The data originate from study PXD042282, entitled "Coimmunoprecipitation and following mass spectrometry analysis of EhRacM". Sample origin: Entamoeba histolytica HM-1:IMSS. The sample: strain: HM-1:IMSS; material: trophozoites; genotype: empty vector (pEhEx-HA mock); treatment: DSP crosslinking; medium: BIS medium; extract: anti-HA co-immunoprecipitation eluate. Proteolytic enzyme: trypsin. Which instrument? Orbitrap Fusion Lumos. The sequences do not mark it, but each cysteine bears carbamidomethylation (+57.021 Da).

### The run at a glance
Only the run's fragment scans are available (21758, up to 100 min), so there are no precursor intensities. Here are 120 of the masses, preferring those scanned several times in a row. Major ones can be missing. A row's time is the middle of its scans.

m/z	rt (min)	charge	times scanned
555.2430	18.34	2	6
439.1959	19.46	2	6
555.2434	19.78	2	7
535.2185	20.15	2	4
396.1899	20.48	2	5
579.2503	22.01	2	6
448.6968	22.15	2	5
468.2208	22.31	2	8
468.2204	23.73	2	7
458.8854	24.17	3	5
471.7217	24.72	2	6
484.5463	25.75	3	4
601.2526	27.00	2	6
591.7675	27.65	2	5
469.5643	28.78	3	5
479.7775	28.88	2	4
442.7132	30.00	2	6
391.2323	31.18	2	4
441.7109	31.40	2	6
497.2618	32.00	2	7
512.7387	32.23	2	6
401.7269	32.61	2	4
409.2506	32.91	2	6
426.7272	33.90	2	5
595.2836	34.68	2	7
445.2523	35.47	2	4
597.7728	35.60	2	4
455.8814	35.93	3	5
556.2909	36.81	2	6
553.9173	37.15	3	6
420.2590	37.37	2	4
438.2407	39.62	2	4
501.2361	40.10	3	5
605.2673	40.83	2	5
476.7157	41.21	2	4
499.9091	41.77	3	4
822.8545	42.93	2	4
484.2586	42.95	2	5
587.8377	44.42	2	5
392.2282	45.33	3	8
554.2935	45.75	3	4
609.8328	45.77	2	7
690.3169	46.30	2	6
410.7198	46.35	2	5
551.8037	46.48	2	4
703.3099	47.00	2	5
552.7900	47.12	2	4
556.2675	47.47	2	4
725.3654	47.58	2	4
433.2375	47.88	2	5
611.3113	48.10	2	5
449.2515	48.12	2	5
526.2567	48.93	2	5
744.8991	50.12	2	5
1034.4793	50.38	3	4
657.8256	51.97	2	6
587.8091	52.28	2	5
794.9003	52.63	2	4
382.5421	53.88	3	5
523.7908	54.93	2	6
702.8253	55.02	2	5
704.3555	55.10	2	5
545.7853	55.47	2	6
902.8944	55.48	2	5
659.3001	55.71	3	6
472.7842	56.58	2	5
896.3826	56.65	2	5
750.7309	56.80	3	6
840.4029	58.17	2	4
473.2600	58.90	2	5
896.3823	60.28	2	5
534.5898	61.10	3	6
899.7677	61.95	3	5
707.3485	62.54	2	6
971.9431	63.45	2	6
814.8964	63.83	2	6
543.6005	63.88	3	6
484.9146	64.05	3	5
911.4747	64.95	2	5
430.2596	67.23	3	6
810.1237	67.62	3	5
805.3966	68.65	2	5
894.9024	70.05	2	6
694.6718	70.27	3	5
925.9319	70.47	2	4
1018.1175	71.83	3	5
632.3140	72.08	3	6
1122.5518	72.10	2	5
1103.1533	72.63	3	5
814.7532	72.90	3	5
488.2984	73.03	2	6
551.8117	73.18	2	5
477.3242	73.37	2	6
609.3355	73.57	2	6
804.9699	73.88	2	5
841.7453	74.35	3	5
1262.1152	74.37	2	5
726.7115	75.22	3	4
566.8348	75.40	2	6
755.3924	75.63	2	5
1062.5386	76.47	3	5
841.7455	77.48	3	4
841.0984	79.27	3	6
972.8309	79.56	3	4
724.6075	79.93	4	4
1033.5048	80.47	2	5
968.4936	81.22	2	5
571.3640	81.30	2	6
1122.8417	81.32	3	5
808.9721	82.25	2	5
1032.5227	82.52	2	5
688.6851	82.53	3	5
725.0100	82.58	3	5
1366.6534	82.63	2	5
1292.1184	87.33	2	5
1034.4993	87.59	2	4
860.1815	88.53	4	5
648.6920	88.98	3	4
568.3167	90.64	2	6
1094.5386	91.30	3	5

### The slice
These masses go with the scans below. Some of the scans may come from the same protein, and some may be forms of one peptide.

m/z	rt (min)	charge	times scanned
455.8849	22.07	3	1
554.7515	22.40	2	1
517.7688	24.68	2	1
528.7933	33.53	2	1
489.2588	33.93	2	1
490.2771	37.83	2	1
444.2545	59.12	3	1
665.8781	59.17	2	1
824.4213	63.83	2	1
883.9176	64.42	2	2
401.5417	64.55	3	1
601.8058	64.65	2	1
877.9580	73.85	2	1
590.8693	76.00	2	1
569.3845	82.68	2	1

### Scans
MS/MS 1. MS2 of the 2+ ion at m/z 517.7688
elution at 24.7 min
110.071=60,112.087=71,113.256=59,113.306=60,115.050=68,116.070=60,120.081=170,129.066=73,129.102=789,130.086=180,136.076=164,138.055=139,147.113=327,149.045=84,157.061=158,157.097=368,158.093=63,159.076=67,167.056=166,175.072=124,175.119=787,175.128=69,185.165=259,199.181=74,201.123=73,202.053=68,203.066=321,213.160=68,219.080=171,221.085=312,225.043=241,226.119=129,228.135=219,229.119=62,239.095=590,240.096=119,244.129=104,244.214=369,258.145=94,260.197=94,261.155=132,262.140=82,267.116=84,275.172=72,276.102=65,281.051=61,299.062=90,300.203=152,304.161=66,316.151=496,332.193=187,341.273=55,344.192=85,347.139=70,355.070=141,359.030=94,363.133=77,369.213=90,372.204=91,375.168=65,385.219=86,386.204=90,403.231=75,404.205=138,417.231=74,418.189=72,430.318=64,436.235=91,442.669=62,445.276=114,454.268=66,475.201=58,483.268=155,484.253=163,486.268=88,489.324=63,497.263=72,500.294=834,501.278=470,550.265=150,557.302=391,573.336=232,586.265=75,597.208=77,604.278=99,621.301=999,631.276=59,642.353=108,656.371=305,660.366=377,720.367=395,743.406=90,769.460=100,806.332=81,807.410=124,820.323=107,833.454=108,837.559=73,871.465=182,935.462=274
Sequence: VGAM[+15.9949]SGALANK 0.99
Fragment matches:
147.113: y_1+ +K
261.155: y_2+ +N
332.193: y_3+ +A
445.276: y_4+ +L
573.336: y_6+ +GA
660.366: y_7+ +S
807.410: y_8+ +M[+15.9949]
404.205: y_8++
935.462: y_10+ +GA
157.097: b_2+ +VG
228.135: b_3+ +A
375.168: b_4+ +M[+15.9949]
130.086: y_1-NH3+
244.129: y_2-NH3+
642.353: y_7-H2O+
743.406: y_8-CH4SO+
372.204: y_8-CH4SO++
871.465: y_10-CH4SO+
129.102: a_2+
276.102: int(GAM[+15.9949])
363.133: int(GAM[+15.9949]S)

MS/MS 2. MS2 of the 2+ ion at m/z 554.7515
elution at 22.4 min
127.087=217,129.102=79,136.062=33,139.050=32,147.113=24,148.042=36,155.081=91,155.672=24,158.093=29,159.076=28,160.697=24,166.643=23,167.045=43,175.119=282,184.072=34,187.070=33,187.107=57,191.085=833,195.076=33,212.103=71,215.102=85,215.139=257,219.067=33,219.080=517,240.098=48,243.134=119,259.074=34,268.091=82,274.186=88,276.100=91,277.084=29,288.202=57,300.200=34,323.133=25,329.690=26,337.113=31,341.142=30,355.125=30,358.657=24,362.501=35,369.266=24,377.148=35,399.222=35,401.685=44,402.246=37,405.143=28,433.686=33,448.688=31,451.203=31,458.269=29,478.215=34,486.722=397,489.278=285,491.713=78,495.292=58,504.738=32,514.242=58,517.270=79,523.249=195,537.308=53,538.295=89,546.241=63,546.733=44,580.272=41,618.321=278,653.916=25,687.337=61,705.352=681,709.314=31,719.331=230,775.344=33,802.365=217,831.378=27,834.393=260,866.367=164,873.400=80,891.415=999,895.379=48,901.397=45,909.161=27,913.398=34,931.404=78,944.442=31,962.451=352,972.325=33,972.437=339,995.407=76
Sequence: IEM[+15.9949]SDNEVR 0.90
Fragment matches:
175.119: y_1+ +R
274.186: y_2+ +V
517.270: y_4+ +NE
719.331: y_6+ +SD
866.367: y_7+ +M[+15.9949]
433.686: y_7++
995.407: y_8+ +E
243.134: b_2+ +IE
158.093: y_1-NH3+
802.365: y_7-CH4SO+
401.685: y_7-CH4SO++
931.404: y_8-CH4SO+
215.139: a_2+
546.241: precursor-NH3++

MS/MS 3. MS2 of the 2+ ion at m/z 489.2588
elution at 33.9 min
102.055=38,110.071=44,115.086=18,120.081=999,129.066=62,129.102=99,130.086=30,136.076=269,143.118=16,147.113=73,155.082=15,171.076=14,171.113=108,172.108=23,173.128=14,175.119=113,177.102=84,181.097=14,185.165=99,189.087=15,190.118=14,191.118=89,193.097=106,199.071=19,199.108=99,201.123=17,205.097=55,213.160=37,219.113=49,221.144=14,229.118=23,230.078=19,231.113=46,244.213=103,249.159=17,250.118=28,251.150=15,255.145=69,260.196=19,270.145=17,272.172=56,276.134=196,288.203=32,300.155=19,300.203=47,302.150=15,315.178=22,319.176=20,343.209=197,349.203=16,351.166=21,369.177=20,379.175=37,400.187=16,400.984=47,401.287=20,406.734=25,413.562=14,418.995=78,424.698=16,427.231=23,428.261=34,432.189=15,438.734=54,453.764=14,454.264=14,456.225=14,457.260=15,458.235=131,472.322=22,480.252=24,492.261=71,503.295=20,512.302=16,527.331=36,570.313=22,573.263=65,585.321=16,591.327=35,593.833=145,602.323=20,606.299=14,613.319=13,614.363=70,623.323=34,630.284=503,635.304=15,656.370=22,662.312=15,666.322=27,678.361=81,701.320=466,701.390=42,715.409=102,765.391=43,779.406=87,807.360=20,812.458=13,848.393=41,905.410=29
Sequence: TPTSVIGM[+15.9949]R 0.90
Fragment matches:
175.119: y_1+ +R
379.175: y_3+ +GM[+15.9949]
492.261: y_4+ +I
591.327: y_5+ +V
678.361: y_6+ +S
779.406: y_7+ +T
438.734: y_8++ +P
199.108: b_2+ +TP
300.155: b_3+ +T
315.178: y_3-CH4SO+
428.261: y_4-CH4SO+
527.331: y_5-CH4SO+
614.363: y_6-CH4SO+
715.409: y_7-CH4SO+
812.458: y_8-CH4SO+
406.734: y_8-CH4SO++
181.097: b_2-H2O+
369.177: b_4-H2O+
171.113: a_2+
457.260: precursor-CH4SO++
480.252: precursor-H2O++

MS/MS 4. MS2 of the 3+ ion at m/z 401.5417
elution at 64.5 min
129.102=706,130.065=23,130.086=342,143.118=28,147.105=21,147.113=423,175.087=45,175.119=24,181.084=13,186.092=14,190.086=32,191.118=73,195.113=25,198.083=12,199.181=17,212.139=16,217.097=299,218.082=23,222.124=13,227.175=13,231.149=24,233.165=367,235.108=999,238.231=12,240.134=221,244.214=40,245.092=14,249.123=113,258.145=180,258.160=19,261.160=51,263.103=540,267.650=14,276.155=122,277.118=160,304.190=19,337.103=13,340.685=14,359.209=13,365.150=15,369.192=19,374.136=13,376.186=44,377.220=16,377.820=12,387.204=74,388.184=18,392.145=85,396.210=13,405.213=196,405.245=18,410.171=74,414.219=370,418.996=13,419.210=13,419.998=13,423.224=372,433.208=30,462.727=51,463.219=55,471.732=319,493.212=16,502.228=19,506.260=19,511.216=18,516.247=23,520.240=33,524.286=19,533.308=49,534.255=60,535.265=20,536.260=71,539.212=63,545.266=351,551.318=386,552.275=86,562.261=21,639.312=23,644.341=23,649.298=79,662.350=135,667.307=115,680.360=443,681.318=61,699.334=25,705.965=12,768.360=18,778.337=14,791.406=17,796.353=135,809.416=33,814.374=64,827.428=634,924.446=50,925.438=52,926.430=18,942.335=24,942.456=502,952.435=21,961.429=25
Sequence: LFDFEKFEK 0.99
Fragment matches:
147.113: y_1+ +K
276.155: y_2+ +E
423.224: y_3+ +F
551.318: y_4+ +K
680.360: y_5+ +E
340.685: y_5++
827.428: y_6+ +F
414.219: y_6++
942.456: y_7+ +D
471.732: y_7++
545.266: y_8++ +F
261.160: b_2+ +LF
376.186: b_3+ +D
129.102: y_1-H2O+
130.086: y_1-NH3+
258.145: y_2-H2O+
405.213: y_3-H2O+
533.308: y_4-H2O+
267.650: y_4-NH3++
662.350: y_5-H2O+
809.416: y_6-H2O+
924.446: y_7-H2O+
925.438: y_7-NH3+
462.727: y_7-H2O++
463.219: y_7-NH3++
536.260: y_8-H2O++
520.240: b_8-NH3++
233.165: a_2+
235.108: int(FD-CO)
249.123: int(FE-CO)
263.103: int(FD)
277.118: int(FE)
374.136: int(DFE-H2O)
392.145: int(DFE)
410.171: int(FDF)
534.255: int(EKFE)
539.212: int(FDFE)

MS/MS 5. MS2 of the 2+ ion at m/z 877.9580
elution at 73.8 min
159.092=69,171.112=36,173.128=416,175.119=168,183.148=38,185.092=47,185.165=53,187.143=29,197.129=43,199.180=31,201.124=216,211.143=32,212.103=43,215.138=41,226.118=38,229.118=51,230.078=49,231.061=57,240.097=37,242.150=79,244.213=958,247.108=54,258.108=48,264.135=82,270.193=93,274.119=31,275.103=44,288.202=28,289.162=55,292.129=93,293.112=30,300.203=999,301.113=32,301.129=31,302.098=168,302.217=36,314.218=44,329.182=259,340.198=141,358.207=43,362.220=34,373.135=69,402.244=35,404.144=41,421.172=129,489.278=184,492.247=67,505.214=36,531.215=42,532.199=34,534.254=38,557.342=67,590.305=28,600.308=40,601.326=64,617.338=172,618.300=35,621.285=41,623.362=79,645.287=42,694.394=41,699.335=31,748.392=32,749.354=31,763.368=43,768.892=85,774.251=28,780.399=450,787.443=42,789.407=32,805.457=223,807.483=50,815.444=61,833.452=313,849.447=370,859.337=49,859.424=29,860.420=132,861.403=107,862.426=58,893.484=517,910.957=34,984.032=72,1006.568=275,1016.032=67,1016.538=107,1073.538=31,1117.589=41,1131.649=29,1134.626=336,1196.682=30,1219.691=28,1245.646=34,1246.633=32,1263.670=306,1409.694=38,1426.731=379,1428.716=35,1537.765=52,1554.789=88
Sequence: SIQYEQILYQSLNR 0.99
Fragment matches:
175.119: y_1+ +R
289.162: y_2+ +N
402.244: y_3+ +L
489.278: y_4+ +S
617.338: y_5+ +Q
780.399: y_6+ +Y
893.484: y_7+ +L
1006.568: y_8+ +I
1134.626: y_9+ +Q
1263.670: y_10+ +E
1426.731: y_11+ +Y
1554.789: y_12+ +Q
201.124: b_2+ +SI
329.182: b_3+ +Q
492.247: b_4+ +Y
621.285: b_5+ +E
749.354: b_6+ +Q
862.426: b_7+ +I
600.308: y_5-NH3+
763.368: y_6-NH3+
1246.633: y_10-NH3+
1409.694: y_11-NH3+
1537.765: y_12-NH3+
768.892: y_12-H2O++
173.128: a_2+
240.097: int(EQ-H2O)
242.150: int(IQ)
258.108: int(EQ)
264.135: int(QY-CO)
275.103: int(YE-H2O)
292.129: int(QY)
293.112: int(YE)
421.172: int(QYE)
534.254: int(IQYE)

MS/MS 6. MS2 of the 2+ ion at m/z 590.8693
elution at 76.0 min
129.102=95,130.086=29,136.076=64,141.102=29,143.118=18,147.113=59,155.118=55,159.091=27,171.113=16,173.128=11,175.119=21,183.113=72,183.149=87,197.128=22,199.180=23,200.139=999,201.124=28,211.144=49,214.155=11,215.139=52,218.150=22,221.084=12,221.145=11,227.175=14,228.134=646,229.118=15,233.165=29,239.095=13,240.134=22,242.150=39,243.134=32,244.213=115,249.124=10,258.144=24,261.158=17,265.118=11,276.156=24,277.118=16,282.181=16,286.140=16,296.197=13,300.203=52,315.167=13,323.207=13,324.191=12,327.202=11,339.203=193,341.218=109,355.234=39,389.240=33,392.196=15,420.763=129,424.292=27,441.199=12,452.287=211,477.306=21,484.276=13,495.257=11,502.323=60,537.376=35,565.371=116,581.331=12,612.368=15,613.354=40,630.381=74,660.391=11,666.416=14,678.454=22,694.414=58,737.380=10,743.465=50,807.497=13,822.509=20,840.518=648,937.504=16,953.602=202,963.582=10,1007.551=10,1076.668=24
Sequence: NIIPIQLLEK 0.99
Fragment matches:
147.113: y_1+ +K
276.156: y_2+ +E
389.240: y_3+ +L
502.323: y_4+ +L
630.381: y_5+ +Q
743.465: y_6+ +I
840.518: y_7+ +P
420.763: y_7++
953.602: y_8+ +I
477.306: y_8++
228.134: b_2+ +NI
341.218: b_3+ +I
129.102: y_1-H2O+
130.086: y_1-NH3+
258.144: y_2-H2O+
612.368: y_5-H2O+
613.354: y_5-NH3+
822.509: y_7-H2O+
323.207: b_3-H2O+
324.191: b_3-NH3+
200.139: a_2+
183.149: int(IP-CO)
199.180: int(II-CO)
211.144: int(IP)
214.155: int(IQ-CO)
215.139: int(LE-CO)
227.175: int(II)
242.150: int(IQ)
243.134: int(LE)
339.203: int(PIQ)
355.234: int(IQL)
452.287: int(IPIQ)
484.276: int(QLLE)
565.371: int(PIQLL)
694.414: int(PIQLLE)

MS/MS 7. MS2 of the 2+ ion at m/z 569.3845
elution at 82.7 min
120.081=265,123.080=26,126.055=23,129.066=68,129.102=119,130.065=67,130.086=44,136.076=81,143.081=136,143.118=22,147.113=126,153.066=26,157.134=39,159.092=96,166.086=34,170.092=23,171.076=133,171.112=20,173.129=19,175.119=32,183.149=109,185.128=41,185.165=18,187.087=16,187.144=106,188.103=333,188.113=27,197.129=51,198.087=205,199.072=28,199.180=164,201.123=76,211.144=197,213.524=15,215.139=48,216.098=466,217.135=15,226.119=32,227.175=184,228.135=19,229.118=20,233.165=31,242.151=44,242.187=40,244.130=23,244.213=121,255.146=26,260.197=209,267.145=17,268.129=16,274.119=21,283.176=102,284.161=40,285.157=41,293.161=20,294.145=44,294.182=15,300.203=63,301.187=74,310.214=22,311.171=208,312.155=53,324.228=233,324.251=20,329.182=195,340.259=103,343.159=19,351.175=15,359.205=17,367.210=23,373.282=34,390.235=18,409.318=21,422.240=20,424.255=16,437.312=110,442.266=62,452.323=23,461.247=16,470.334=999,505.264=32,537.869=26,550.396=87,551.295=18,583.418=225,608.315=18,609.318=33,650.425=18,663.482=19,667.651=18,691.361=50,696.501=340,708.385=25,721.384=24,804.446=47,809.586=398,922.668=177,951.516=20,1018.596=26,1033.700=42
Sequence: NTLIIIPILK 0.99
Fragment matches:
147.113: y_1+ +K
260.197: y_2+ +L
373.282: y_3+ +I
470.334: y_4+ +P
583.418: y_5+ +I
696.501: y_6+ +I
809.586: y_7+ +I
922.668: y_8+ +L
216.098: b_2+ +NT
329.182: b_3+ +L
442.266: b_4+ +I
129.102: y_1-H2O+
130.086: y_1-NH3+
242.187: y_2-H2O+
452.323: y_4-H2O+
198.087: b_2-H2O+
199.072: b_2-NH3+
311.171: b_3-H2O+
312.155: b_3-NH3+
424.255: b_4-H2O+
650.425: b_6-H2O+
188.103: a_2+
301.187: a_3+
183.149: int(IP-CO)
187.144: int(TL-CO)
197.129: int(TL-H2O)
199.180: int(LI-CO)
211.144: int(IP)
215.139: int(TL)
227.175: int(LI)
324.228: int(IIP)
340.259: int(LII)
437.312: int(IIIP)

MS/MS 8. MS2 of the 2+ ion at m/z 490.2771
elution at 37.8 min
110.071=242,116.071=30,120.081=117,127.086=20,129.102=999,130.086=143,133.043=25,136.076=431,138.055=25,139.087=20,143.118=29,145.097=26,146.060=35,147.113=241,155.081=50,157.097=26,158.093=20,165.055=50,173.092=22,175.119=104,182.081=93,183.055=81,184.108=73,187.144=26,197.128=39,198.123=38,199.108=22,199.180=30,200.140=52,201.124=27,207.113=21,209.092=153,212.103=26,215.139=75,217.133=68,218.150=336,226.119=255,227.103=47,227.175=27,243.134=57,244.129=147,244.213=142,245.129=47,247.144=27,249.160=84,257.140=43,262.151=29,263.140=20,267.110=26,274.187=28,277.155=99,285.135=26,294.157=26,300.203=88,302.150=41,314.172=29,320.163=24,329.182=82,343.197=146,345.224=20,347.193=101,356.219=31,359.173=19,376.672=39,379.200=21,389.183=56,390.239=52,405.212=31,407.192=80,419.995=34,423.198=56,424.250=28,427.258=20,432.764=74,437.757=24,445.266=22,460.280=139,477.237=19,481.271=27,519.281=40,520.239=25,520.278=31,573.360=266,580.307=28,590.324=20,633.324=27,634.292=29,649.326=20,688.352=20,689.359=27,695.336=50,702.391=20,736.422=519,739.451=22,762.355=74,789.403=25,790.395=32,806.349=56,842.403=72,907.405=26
Sequence: DKYLLEAK 0.90
Fragment matches:
147.113: y_1+ +K
218.150: y_2+ +A
347.193: y_3+ +E
460.280: y_4+ +L
573.360: y_5+ +L
736.422: y_6+ +Y
432.764: y_7++ +K
244.129: b_2+ +DK
407.192: b_3+ +Y
520.278: b_4+ +L
129.102: y_1-H2O+
130.086: y_1-NH3+
200.140: y_2-H2O+
201.124: y_2-NH3+
329.182: y_3-H2O+
424.250: y_7-NH3++
226.119: b_2-H2O+
227.103: b_2-NH3+
389.183: b_3-H2O+
379.200: a_3+
481.271: precursor-H2O++
314.172: int(LEA)
356.219: int(LLE)
390.239: int(YLL)
427.258: int(LLEA)
519.281: int(YLLE)
136.076: Y immonium

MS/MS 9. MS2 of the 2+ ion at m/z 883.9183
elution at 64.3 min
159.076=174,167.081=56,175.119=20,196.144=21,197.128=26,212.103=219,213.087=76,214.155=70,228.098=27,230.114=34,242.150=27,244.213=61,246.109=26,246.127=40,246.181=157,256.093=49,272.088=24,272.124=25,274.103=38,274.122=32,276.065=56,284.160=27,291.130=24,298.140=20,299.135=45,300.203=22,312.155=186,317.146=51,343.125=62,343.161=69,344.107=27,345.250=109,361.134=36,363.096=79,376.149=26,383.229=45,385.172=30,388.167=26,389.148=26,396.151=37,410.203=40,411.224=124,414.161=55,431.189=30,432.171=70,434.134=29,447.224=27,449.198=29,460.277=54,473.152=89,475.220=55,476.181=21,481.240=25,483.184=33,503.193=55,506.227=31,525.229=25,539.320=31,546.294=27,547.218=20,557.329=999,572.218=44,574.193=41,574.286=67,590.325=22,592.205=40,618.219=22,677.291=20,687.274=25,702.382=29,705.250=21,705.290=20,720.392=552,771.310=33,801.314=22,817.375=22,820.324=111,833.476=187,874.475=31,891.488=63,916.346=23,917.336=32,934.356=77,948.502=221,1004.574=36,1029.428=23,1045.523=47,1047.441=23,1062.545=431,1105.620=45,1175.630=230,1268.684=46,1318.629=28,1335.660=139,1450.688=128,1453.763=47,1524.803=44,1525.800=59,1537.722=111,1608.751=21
Sequence: ASASDCLNDIYPDVVK 0.99
Fragment matches:
246.181: y_2+ +VK
345.250: y_3+ +V
460.277: y_4+ +D
557.329: y_5+ +P
720.392: y_6+ +Y
833.476: y_7+ +I
948.502: y_8+ +D
1062.545: y_9+ +N
1175.630: y_10+ +L
1335.660: y_11+ +C
1450.688: y_12+ +D
1537.722: y_13+ +S
1608.751: y_14+ +A
159.076: b_2+ +AS
230.114: b_3+ +A
317.146: b_4+ +S
432.171: b_5+ +D
592.205: b_6+ +C
705.290: b_7+ +L
934.356: b_9+ +ND
1047.441: b_10+ +I
539.320: y_5-H2O+
702.382: y_6-H2O+
1045.523: y_9-NH3+
1318.629: y_11-NH3+
212.103: b_3-H2O+
299.135: b_4-H2O+
414.161: b_5-H2O+
574.193: b_6-H2O+
687.274: b_7-H2O+
801.314: b_8-H2O+
916.346: b_9-H2O+
917.336: b_9-NH3+
1029.428: b_10-H2O+
677.291: a_7+
213.087: int(PD)
228.098: int(SAS-H2O)
246.109: int(SAS)
246.127: int(CL-CO)
256.093: int(ASD-H2O)
274.103: int(ASD)
274.122: int(CL)
276.065: int(DC)
312.155: int(PDV)
343.161: int(LND)
361.134: int(SASD)
363.096: int(SDC)
376.149: int(YPD)
388.167: int(CLN)
389.148: int(DCL)
411.224: int(PDVV)
434.134: int(ASDC)
475.220: int(YPDV)
476.181: int(SDCL)
503.193: int(DCLN)
506.227: int(NDIY)
Looks chimeric with: QIAGGAYTLSTISGATVR/2 at m/z 883.48, with y_1+ 175.119, b_2+ 242.150, y_6+ 590.325, y_9+ 891.488, y_10+ 1004.574, y_11+ 1105.620, y_12+ 1268.684, y_15+ 1453.763, y_16+ 1524.803

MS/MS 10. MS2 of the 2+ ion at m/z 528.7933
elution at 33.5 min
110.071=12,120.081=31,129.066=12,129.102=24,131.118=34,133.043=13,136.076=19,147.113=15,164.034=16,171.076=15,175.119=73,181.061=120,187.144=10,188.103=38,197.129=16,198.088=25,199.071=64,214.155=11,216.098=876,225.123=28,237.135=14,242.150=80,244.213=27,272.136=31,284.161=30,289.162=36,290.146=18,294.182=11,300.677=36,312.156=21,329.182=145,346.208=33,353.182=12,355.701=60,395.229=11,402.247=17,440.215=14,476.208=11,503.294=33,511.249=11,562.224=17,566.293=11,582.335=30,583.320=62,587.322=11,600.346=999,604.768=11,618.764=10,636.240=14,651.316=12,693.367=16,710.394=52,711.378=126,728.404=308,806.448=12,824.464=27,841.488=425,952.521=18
Sequence: SQIQPTINR 0.99
Fragment matches:
175.119: y_1+ +R
289.162: y_2+ +N
402.247: y_3+ +I
503.294: y_4+ +T
600.346: y_5+ +P
300.677: y_5++
728.404: y_6+ +Q
841.488: y_7+ +I
216.098: b_2+ +SQ
329.182: b_3+ +I
272.136: y_2-NH3+
582.335: y_5-H2O+
583.320: y_5-NH3+
710.394: y_6-H2O+
711.378: y_6-NH3+
355.701: y_6-H2O++
824.464: y_7-NH3+
952.521: y_8-NH3+
198.088: b_2-H2O+
199.071: b_2-NH3+
312.156: b_3-NH3+
440.215: b_4-NH3+
188.103: a_2+
214.155: int(QI-CO)
242.150: int(QI)

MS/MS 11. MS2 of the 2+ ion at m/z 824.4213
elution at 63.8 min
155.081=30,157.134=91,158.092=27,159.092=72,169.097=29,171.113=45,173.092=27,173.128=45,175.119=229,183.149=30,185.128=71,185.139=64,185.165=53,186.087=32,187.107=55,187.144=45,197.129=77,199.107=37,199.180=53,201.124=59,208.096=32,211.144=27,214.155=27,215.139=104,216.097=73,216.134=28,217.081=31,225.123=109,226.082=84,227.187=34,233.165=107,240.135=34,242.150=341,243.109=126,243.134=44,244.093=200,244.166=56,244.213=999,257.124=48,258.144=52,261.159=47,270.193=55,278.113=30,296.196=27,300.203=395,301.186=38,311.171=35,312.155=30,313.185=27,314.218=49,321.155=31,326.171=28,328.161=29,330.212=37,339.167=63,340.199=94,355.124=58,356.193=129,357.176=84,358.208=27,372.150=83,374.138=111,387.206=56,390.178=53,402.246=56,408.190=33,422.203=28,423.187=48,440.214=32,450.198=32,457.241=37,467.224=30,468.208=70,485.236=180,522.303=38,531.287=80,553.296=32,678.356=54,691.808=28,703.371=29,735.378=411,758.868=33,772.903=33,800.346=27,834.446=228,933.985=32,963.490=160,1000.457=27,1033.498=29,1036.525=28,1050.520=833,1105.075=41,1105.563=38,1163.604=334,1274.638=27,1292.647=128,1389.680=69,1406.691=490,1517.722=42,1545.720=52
Sequence: IQNEISEVGFENIR 0.99
Fragment matches:
175.119: y_1+ +R
402.246: y_3+ +NI
531.287: y_4+ +E
678.356: y_5+ +F
735.378: y_6+ +G
834.446: y_7+ +V
963.490: y_8+ +E
1050.520: y_9+ +S
1163.604: y_10+ +I
1292.647: y_11+ +E
1406.691: y_12+ +N
242.150: b_2+ +IQ
356.193: b_3+ +N
485.236: b_4+ +E
158.092: y_1-NH3+
270.193: y_2-H2O+
1033.498: y_9-NH3+
1274.638: y_11-H2O+
1517.722: y_13-NH3+
758.868: y_13-H2O++
225.123: b_2-NH3+
339.167: b_3-NH3+
467.224: b_4-H2O+
468.208: b_4-NH3+
214.155: a_2+
457.241: a_4+
173.128: int(IS-CO)
201.124: int(IS)
215.139: int(EI-CO)
216.097: int(NE-CO)
217.081: int(SE)
226.082: int(NE-H2O)
243.109: int(QN)
243.134: int(EI)
244.093: int(NE)
357.176: int(NEI)
372.150: int(QNE)

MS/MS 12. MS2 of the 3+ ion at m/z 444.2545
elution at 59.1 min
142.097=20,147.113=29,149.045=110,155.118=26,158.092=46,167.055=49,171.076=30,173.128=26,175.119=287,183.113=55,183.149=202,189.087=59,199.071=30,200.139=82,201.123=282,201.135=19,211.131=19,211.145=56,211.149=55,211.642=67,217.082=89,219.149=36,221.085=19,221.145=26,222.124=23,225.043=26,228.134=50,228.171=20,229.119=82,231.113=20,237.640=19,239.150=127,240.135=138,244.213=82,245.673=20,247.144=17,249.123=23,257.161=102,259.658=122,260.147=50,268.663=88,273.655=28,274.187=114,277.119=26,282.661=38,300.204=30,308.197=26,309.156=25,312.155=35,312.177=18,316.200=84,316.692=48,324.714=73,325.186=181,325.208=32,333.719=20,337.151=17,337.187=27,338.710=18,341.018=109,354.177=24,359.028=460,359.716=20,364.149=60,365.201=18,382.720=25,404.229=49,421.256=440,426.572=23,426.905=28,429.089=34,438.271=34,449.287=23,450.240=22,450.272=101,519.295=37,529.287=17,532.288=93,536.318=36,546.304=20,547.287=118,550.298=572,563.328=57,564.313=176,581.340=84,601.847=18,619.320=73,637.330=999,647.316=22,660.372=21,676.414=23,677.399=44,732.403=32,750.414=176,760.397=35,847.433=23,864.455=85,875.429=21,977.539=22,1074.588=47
Sequence: QKPINLSEFVR 0.99
Fragment matches:
175.119: y_1+ +R
274.187: y_2+ +V
421.256: y_3+ +F
211.131: y_3++
550.298: y_4+ +E
637.330: y_5+ +S
750.414: y_6+ +L
864.455: y_7+ +N
977.539: y_8+ +I
1074.588: y_9+ +P
601.847: y_10++ +K
257.161: b_2+ +QK
581.340: b_5+ +PIN
529.287: b_9++
158.092: y_1-NH3+
404.229: y_3-NH3+
532.288: y_4-H2O+
619.320: y_5-H2O+
732.403: y_6-H2O+
847.433: y_7-NH3+
239.150: b_2-H2O+
240.135: b_2-NH3+
337.187: b_3-NH3+
449.287: b_4-H2O+
450.272: b_4-NH3+
563.328: b_5-H2O+
564.313: b_5-NH3+
282.661: b_5-NH3++
676.414: b_6-H2O+
677.399: b_6-NH3+
338.710: b_6-H2O++
382.720: b_7-NH3++
173.128: int(LS-CO)
183.113: int(LS-H2O)
183.149: int(PI-CO)
189.087: int(SE-CO)
199.071: int(SE-H2O)
200.139: int(IN-CO)
201.123: int(LS)
211.145: int(PI)
217.082: int(SE)
219.149: int(FV-CO)
228.134: int(IN)
247.144: int(FV)
249.123: int(EF-CO)
277.119: int(EF)
325.186: int(PIN)
364.149: int(SEF)
438.271: int(PINL)

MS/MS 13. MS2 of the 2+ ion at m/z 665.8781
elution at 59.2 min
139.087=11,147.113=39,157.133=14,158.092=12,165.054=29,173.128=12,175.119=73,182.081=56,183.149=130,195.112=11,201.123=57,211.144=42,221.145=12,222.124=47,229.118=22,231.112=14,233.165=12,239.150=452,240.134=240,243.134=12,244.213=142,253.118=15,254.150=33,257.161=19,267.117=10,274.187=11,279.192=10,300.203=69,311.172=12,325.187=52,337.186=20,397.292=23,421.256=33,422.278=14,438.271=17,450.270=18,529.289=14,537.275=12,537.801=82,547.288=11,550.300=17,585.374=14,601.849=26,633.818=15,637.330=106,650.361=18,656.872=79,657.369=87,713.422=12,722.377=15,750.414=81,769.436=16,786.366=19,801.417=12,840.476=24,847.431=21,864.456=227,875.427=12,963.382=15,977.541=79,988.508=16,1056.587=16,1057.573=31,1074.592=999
The same neutral mass as scan 12, in a different charge state and at about the same time. The peaks in common include scan 12's y_3+, y_4+, y_5+, y_6+, y_7+, y_8+, y_9+ and y_10++.
Sequence: QKPINLSEFVR 0.99
Fragment matches:
175.119: y_1+ +R
274.187: y_2+ +V
421.256: y_3+ +F
550.300: y_4+ +E
637.330: y_5+ +S
750.414: y_6+ +L
864.456: y_7+ +N
977.541: y_8+ +I
1074.592: y_9+ +P
537.801: y_9++
601.849: y_10++ +K
257.161: b_2+ +QK
1057.573: b_9+
529.289: b_9++
158.092: y_1-NH3+
847.431: y_7-NH3+
1056.587: y_9-H2O+
239.150: b_2-H2O+
240.134: b_2-NH3+
337.186: b_3-NH3+
450.270: b_4-NH3+
656.872: precursor-H2O++
657.369: precursor-NH3++
173.128: int(LS-CO)
183.149: int(PI-CO)
201.123: int(LS)
211.144: int(PI)
325.187: int(PIN)
438.271: int(PINL)

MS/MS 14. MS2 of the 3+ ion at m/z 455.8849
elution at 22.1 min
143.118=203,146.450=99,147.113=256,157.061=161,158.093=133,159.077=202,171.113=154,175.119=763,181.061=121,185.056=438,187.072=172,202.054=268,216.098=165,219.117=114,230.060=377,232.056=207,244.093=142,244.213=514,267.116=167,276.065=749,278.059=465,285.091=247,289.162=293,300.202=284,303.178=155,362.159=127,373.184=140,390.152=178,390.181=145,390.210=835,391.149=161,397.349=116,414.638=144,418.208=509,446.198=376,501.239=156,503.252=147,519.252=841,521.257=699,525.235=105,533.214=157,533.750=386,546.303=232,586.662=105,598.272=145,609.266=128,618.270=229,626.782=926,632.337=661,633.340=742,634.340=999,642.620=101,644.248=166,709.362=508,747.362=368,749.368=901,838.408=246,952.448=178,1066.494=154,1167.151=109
Sequence: IGENNEYKENR 0.99
Fragment matches:
175.119: y_1+ +R
289.162: y_2+ +N
418.208: y_3+ +E
546.303: y_4+ +K
709.362: y_5+ +Y
838.408: y_6+ +E
952.448: y_7+ +N
1066.494: y_8+ +N
533.750: y_8++
598.272: y_9++ +E
626.782: y_10++ +G
171.113: b_2+ +IG
158.093: y_1-NH3+
525.235: y_8-NH3++
618.270: y_10-NH3++
143.118: a_2+

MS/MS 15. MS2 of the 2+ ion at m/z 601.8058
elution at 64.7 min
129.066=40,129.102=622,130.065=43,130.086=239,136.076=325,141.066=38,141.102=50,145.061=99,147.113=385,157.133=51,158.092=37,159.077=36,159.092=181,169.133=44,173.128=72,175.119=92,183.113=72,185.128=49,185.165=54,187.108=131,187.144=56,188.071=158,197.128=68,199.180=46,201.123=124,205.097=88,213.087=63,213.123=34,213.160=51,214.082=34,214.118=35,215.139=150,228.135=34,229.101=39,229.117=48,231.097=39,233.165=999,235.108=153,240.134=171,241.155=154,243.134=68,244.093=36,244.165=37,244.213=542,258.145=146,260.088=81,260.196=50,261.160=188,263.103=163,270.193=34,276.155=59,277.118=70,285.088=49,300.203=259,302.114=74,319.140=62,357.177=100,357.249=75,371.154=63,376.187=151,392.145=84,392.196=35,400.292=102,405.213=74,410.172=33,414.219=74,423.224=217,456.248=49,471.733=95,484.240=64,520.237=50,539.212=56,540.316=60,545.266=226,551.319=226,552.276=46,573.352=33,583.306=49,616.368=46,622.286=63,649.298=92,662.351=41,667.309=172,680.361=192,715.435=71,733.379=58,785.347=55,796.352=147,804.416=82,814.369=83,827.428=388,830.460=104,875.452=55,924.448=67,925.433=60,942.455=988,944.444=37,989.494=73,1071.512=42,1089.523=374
Same neutral mass as scan 4, at another charge and at about the same time. The peaks in common include that scan's y_3+, y_4+, y_5+, y_6+, y_6++, y_7+, y_7++ and y_8++.
Sequence: LFDFEKFEK 0.99
Fragment matches:
147.113: y_1+ +K
276.155: y_2+ +E
423.224: y_3+ +F
551.319: y_4+ +K
680.361: y_5+ +E
827.428: y_6+ +F
414.219: y_6++
942.455: y_7+ +D
471.733: y_7++
1089.523: y_8+ +F
545.266: y_8++
261.160: b_2+ +LF
376.187: b_3+ +D
129.102: y_1-H2O+
130.086: y_1-NH3+
258.145: y_2-H2O+
405.213: y_3-H2O+
662.351: y_5-H2O+
924.448: y_7-H2O+
925.433: y_7-NH3+
1071.512: y_8-H2O+
520.237: b_8-NH3++
233.165: a_2+
235.108: int(FD-CO)
263.103: int(FD)
277.118: int(FE)
392.145: int(DFE)
410.172: int(FDF)
539.212: int(FDFE)

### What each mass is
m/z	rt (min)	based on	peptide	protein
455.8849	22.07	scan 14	IGENNEYKENR	Inositol polyphosphate 5-phosphatase, putative (C4M2Q4)
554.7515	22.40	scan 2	IEM[+15.9949]SDNEVR	Inositol polyphosphate 5-phosphatase, putative (C4M2Q4)
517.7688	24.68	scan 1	VGAM[+15.9949]SGALANK	Inositol polyphosphate 5-phosphatase, putative (C4M2Q4)
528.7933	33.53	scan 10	SQIQPTINR	F-box domain containing membrane protein, putative (C4LWF3)
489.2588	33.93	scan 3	TPTSVIGM[+15.9949]R	Inositol polyphosphate 5-phosphatase, putative (C4M2Q4)
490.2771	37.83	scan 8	DKYLLEAK	-
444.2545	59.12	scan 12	QKPINLSEFVR	F-box domain containing membrane protein, putative (C4LWF3)
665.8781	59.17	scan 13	QKPINLSEFVR	F-box domain containing membrane protein, putative (C4LWF3)
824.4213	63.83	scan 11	IQNEISEVGFENIR	Inositol polyphosphate 5-phosphatase, putative (C4M2Q4)
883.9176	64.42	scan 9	ASASDCLNDIYPDVVK	F-box domain containing membrane protein, putative (C4LWF3)
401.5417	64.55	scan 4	LFDFEKFEK	F-box domain containing membrane protein, putative (C4LWF3)
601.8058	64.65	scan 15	LFDFEKFEK	F-box domain containing membrane protein, putative (C4LWF3)
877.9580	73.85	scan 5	SIQYEQILYQSLNR	Inositol polyphosphate 5-phosphatase, putative (C4M2Q4)
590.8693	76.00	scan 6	NIIPIQLLEK	Importin alpha, putative (C4LT86)
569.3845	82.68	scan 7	NTLIIIPILK	Importin alpha, putative (C4LT86)

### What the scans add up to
- Scans 1, 2, 3, 5, 11 and 14: 6 peptides of Inositol polyphosphate 5-phosphatase, putative (EHI_160860, C4M2Q4). These scans cover residues 388-401, 427-451, 525-533, 578-588 and 775-783 of its 970 residues.
- Scans 4, 9, 10, 12, 13 and 15: 4 peptides of F-box domain containing membrane protein, putative (EHI_096400, C4LWF3). These scans cover residues 64-88, 150-158 and 269-279 of its 325 residues.
- Scans 6 and 7: 2 peptides of Importin alpha, putative (EHI_044650, C4LT86). These scans cover residues 228-237 and 281-290 of its 488 residues.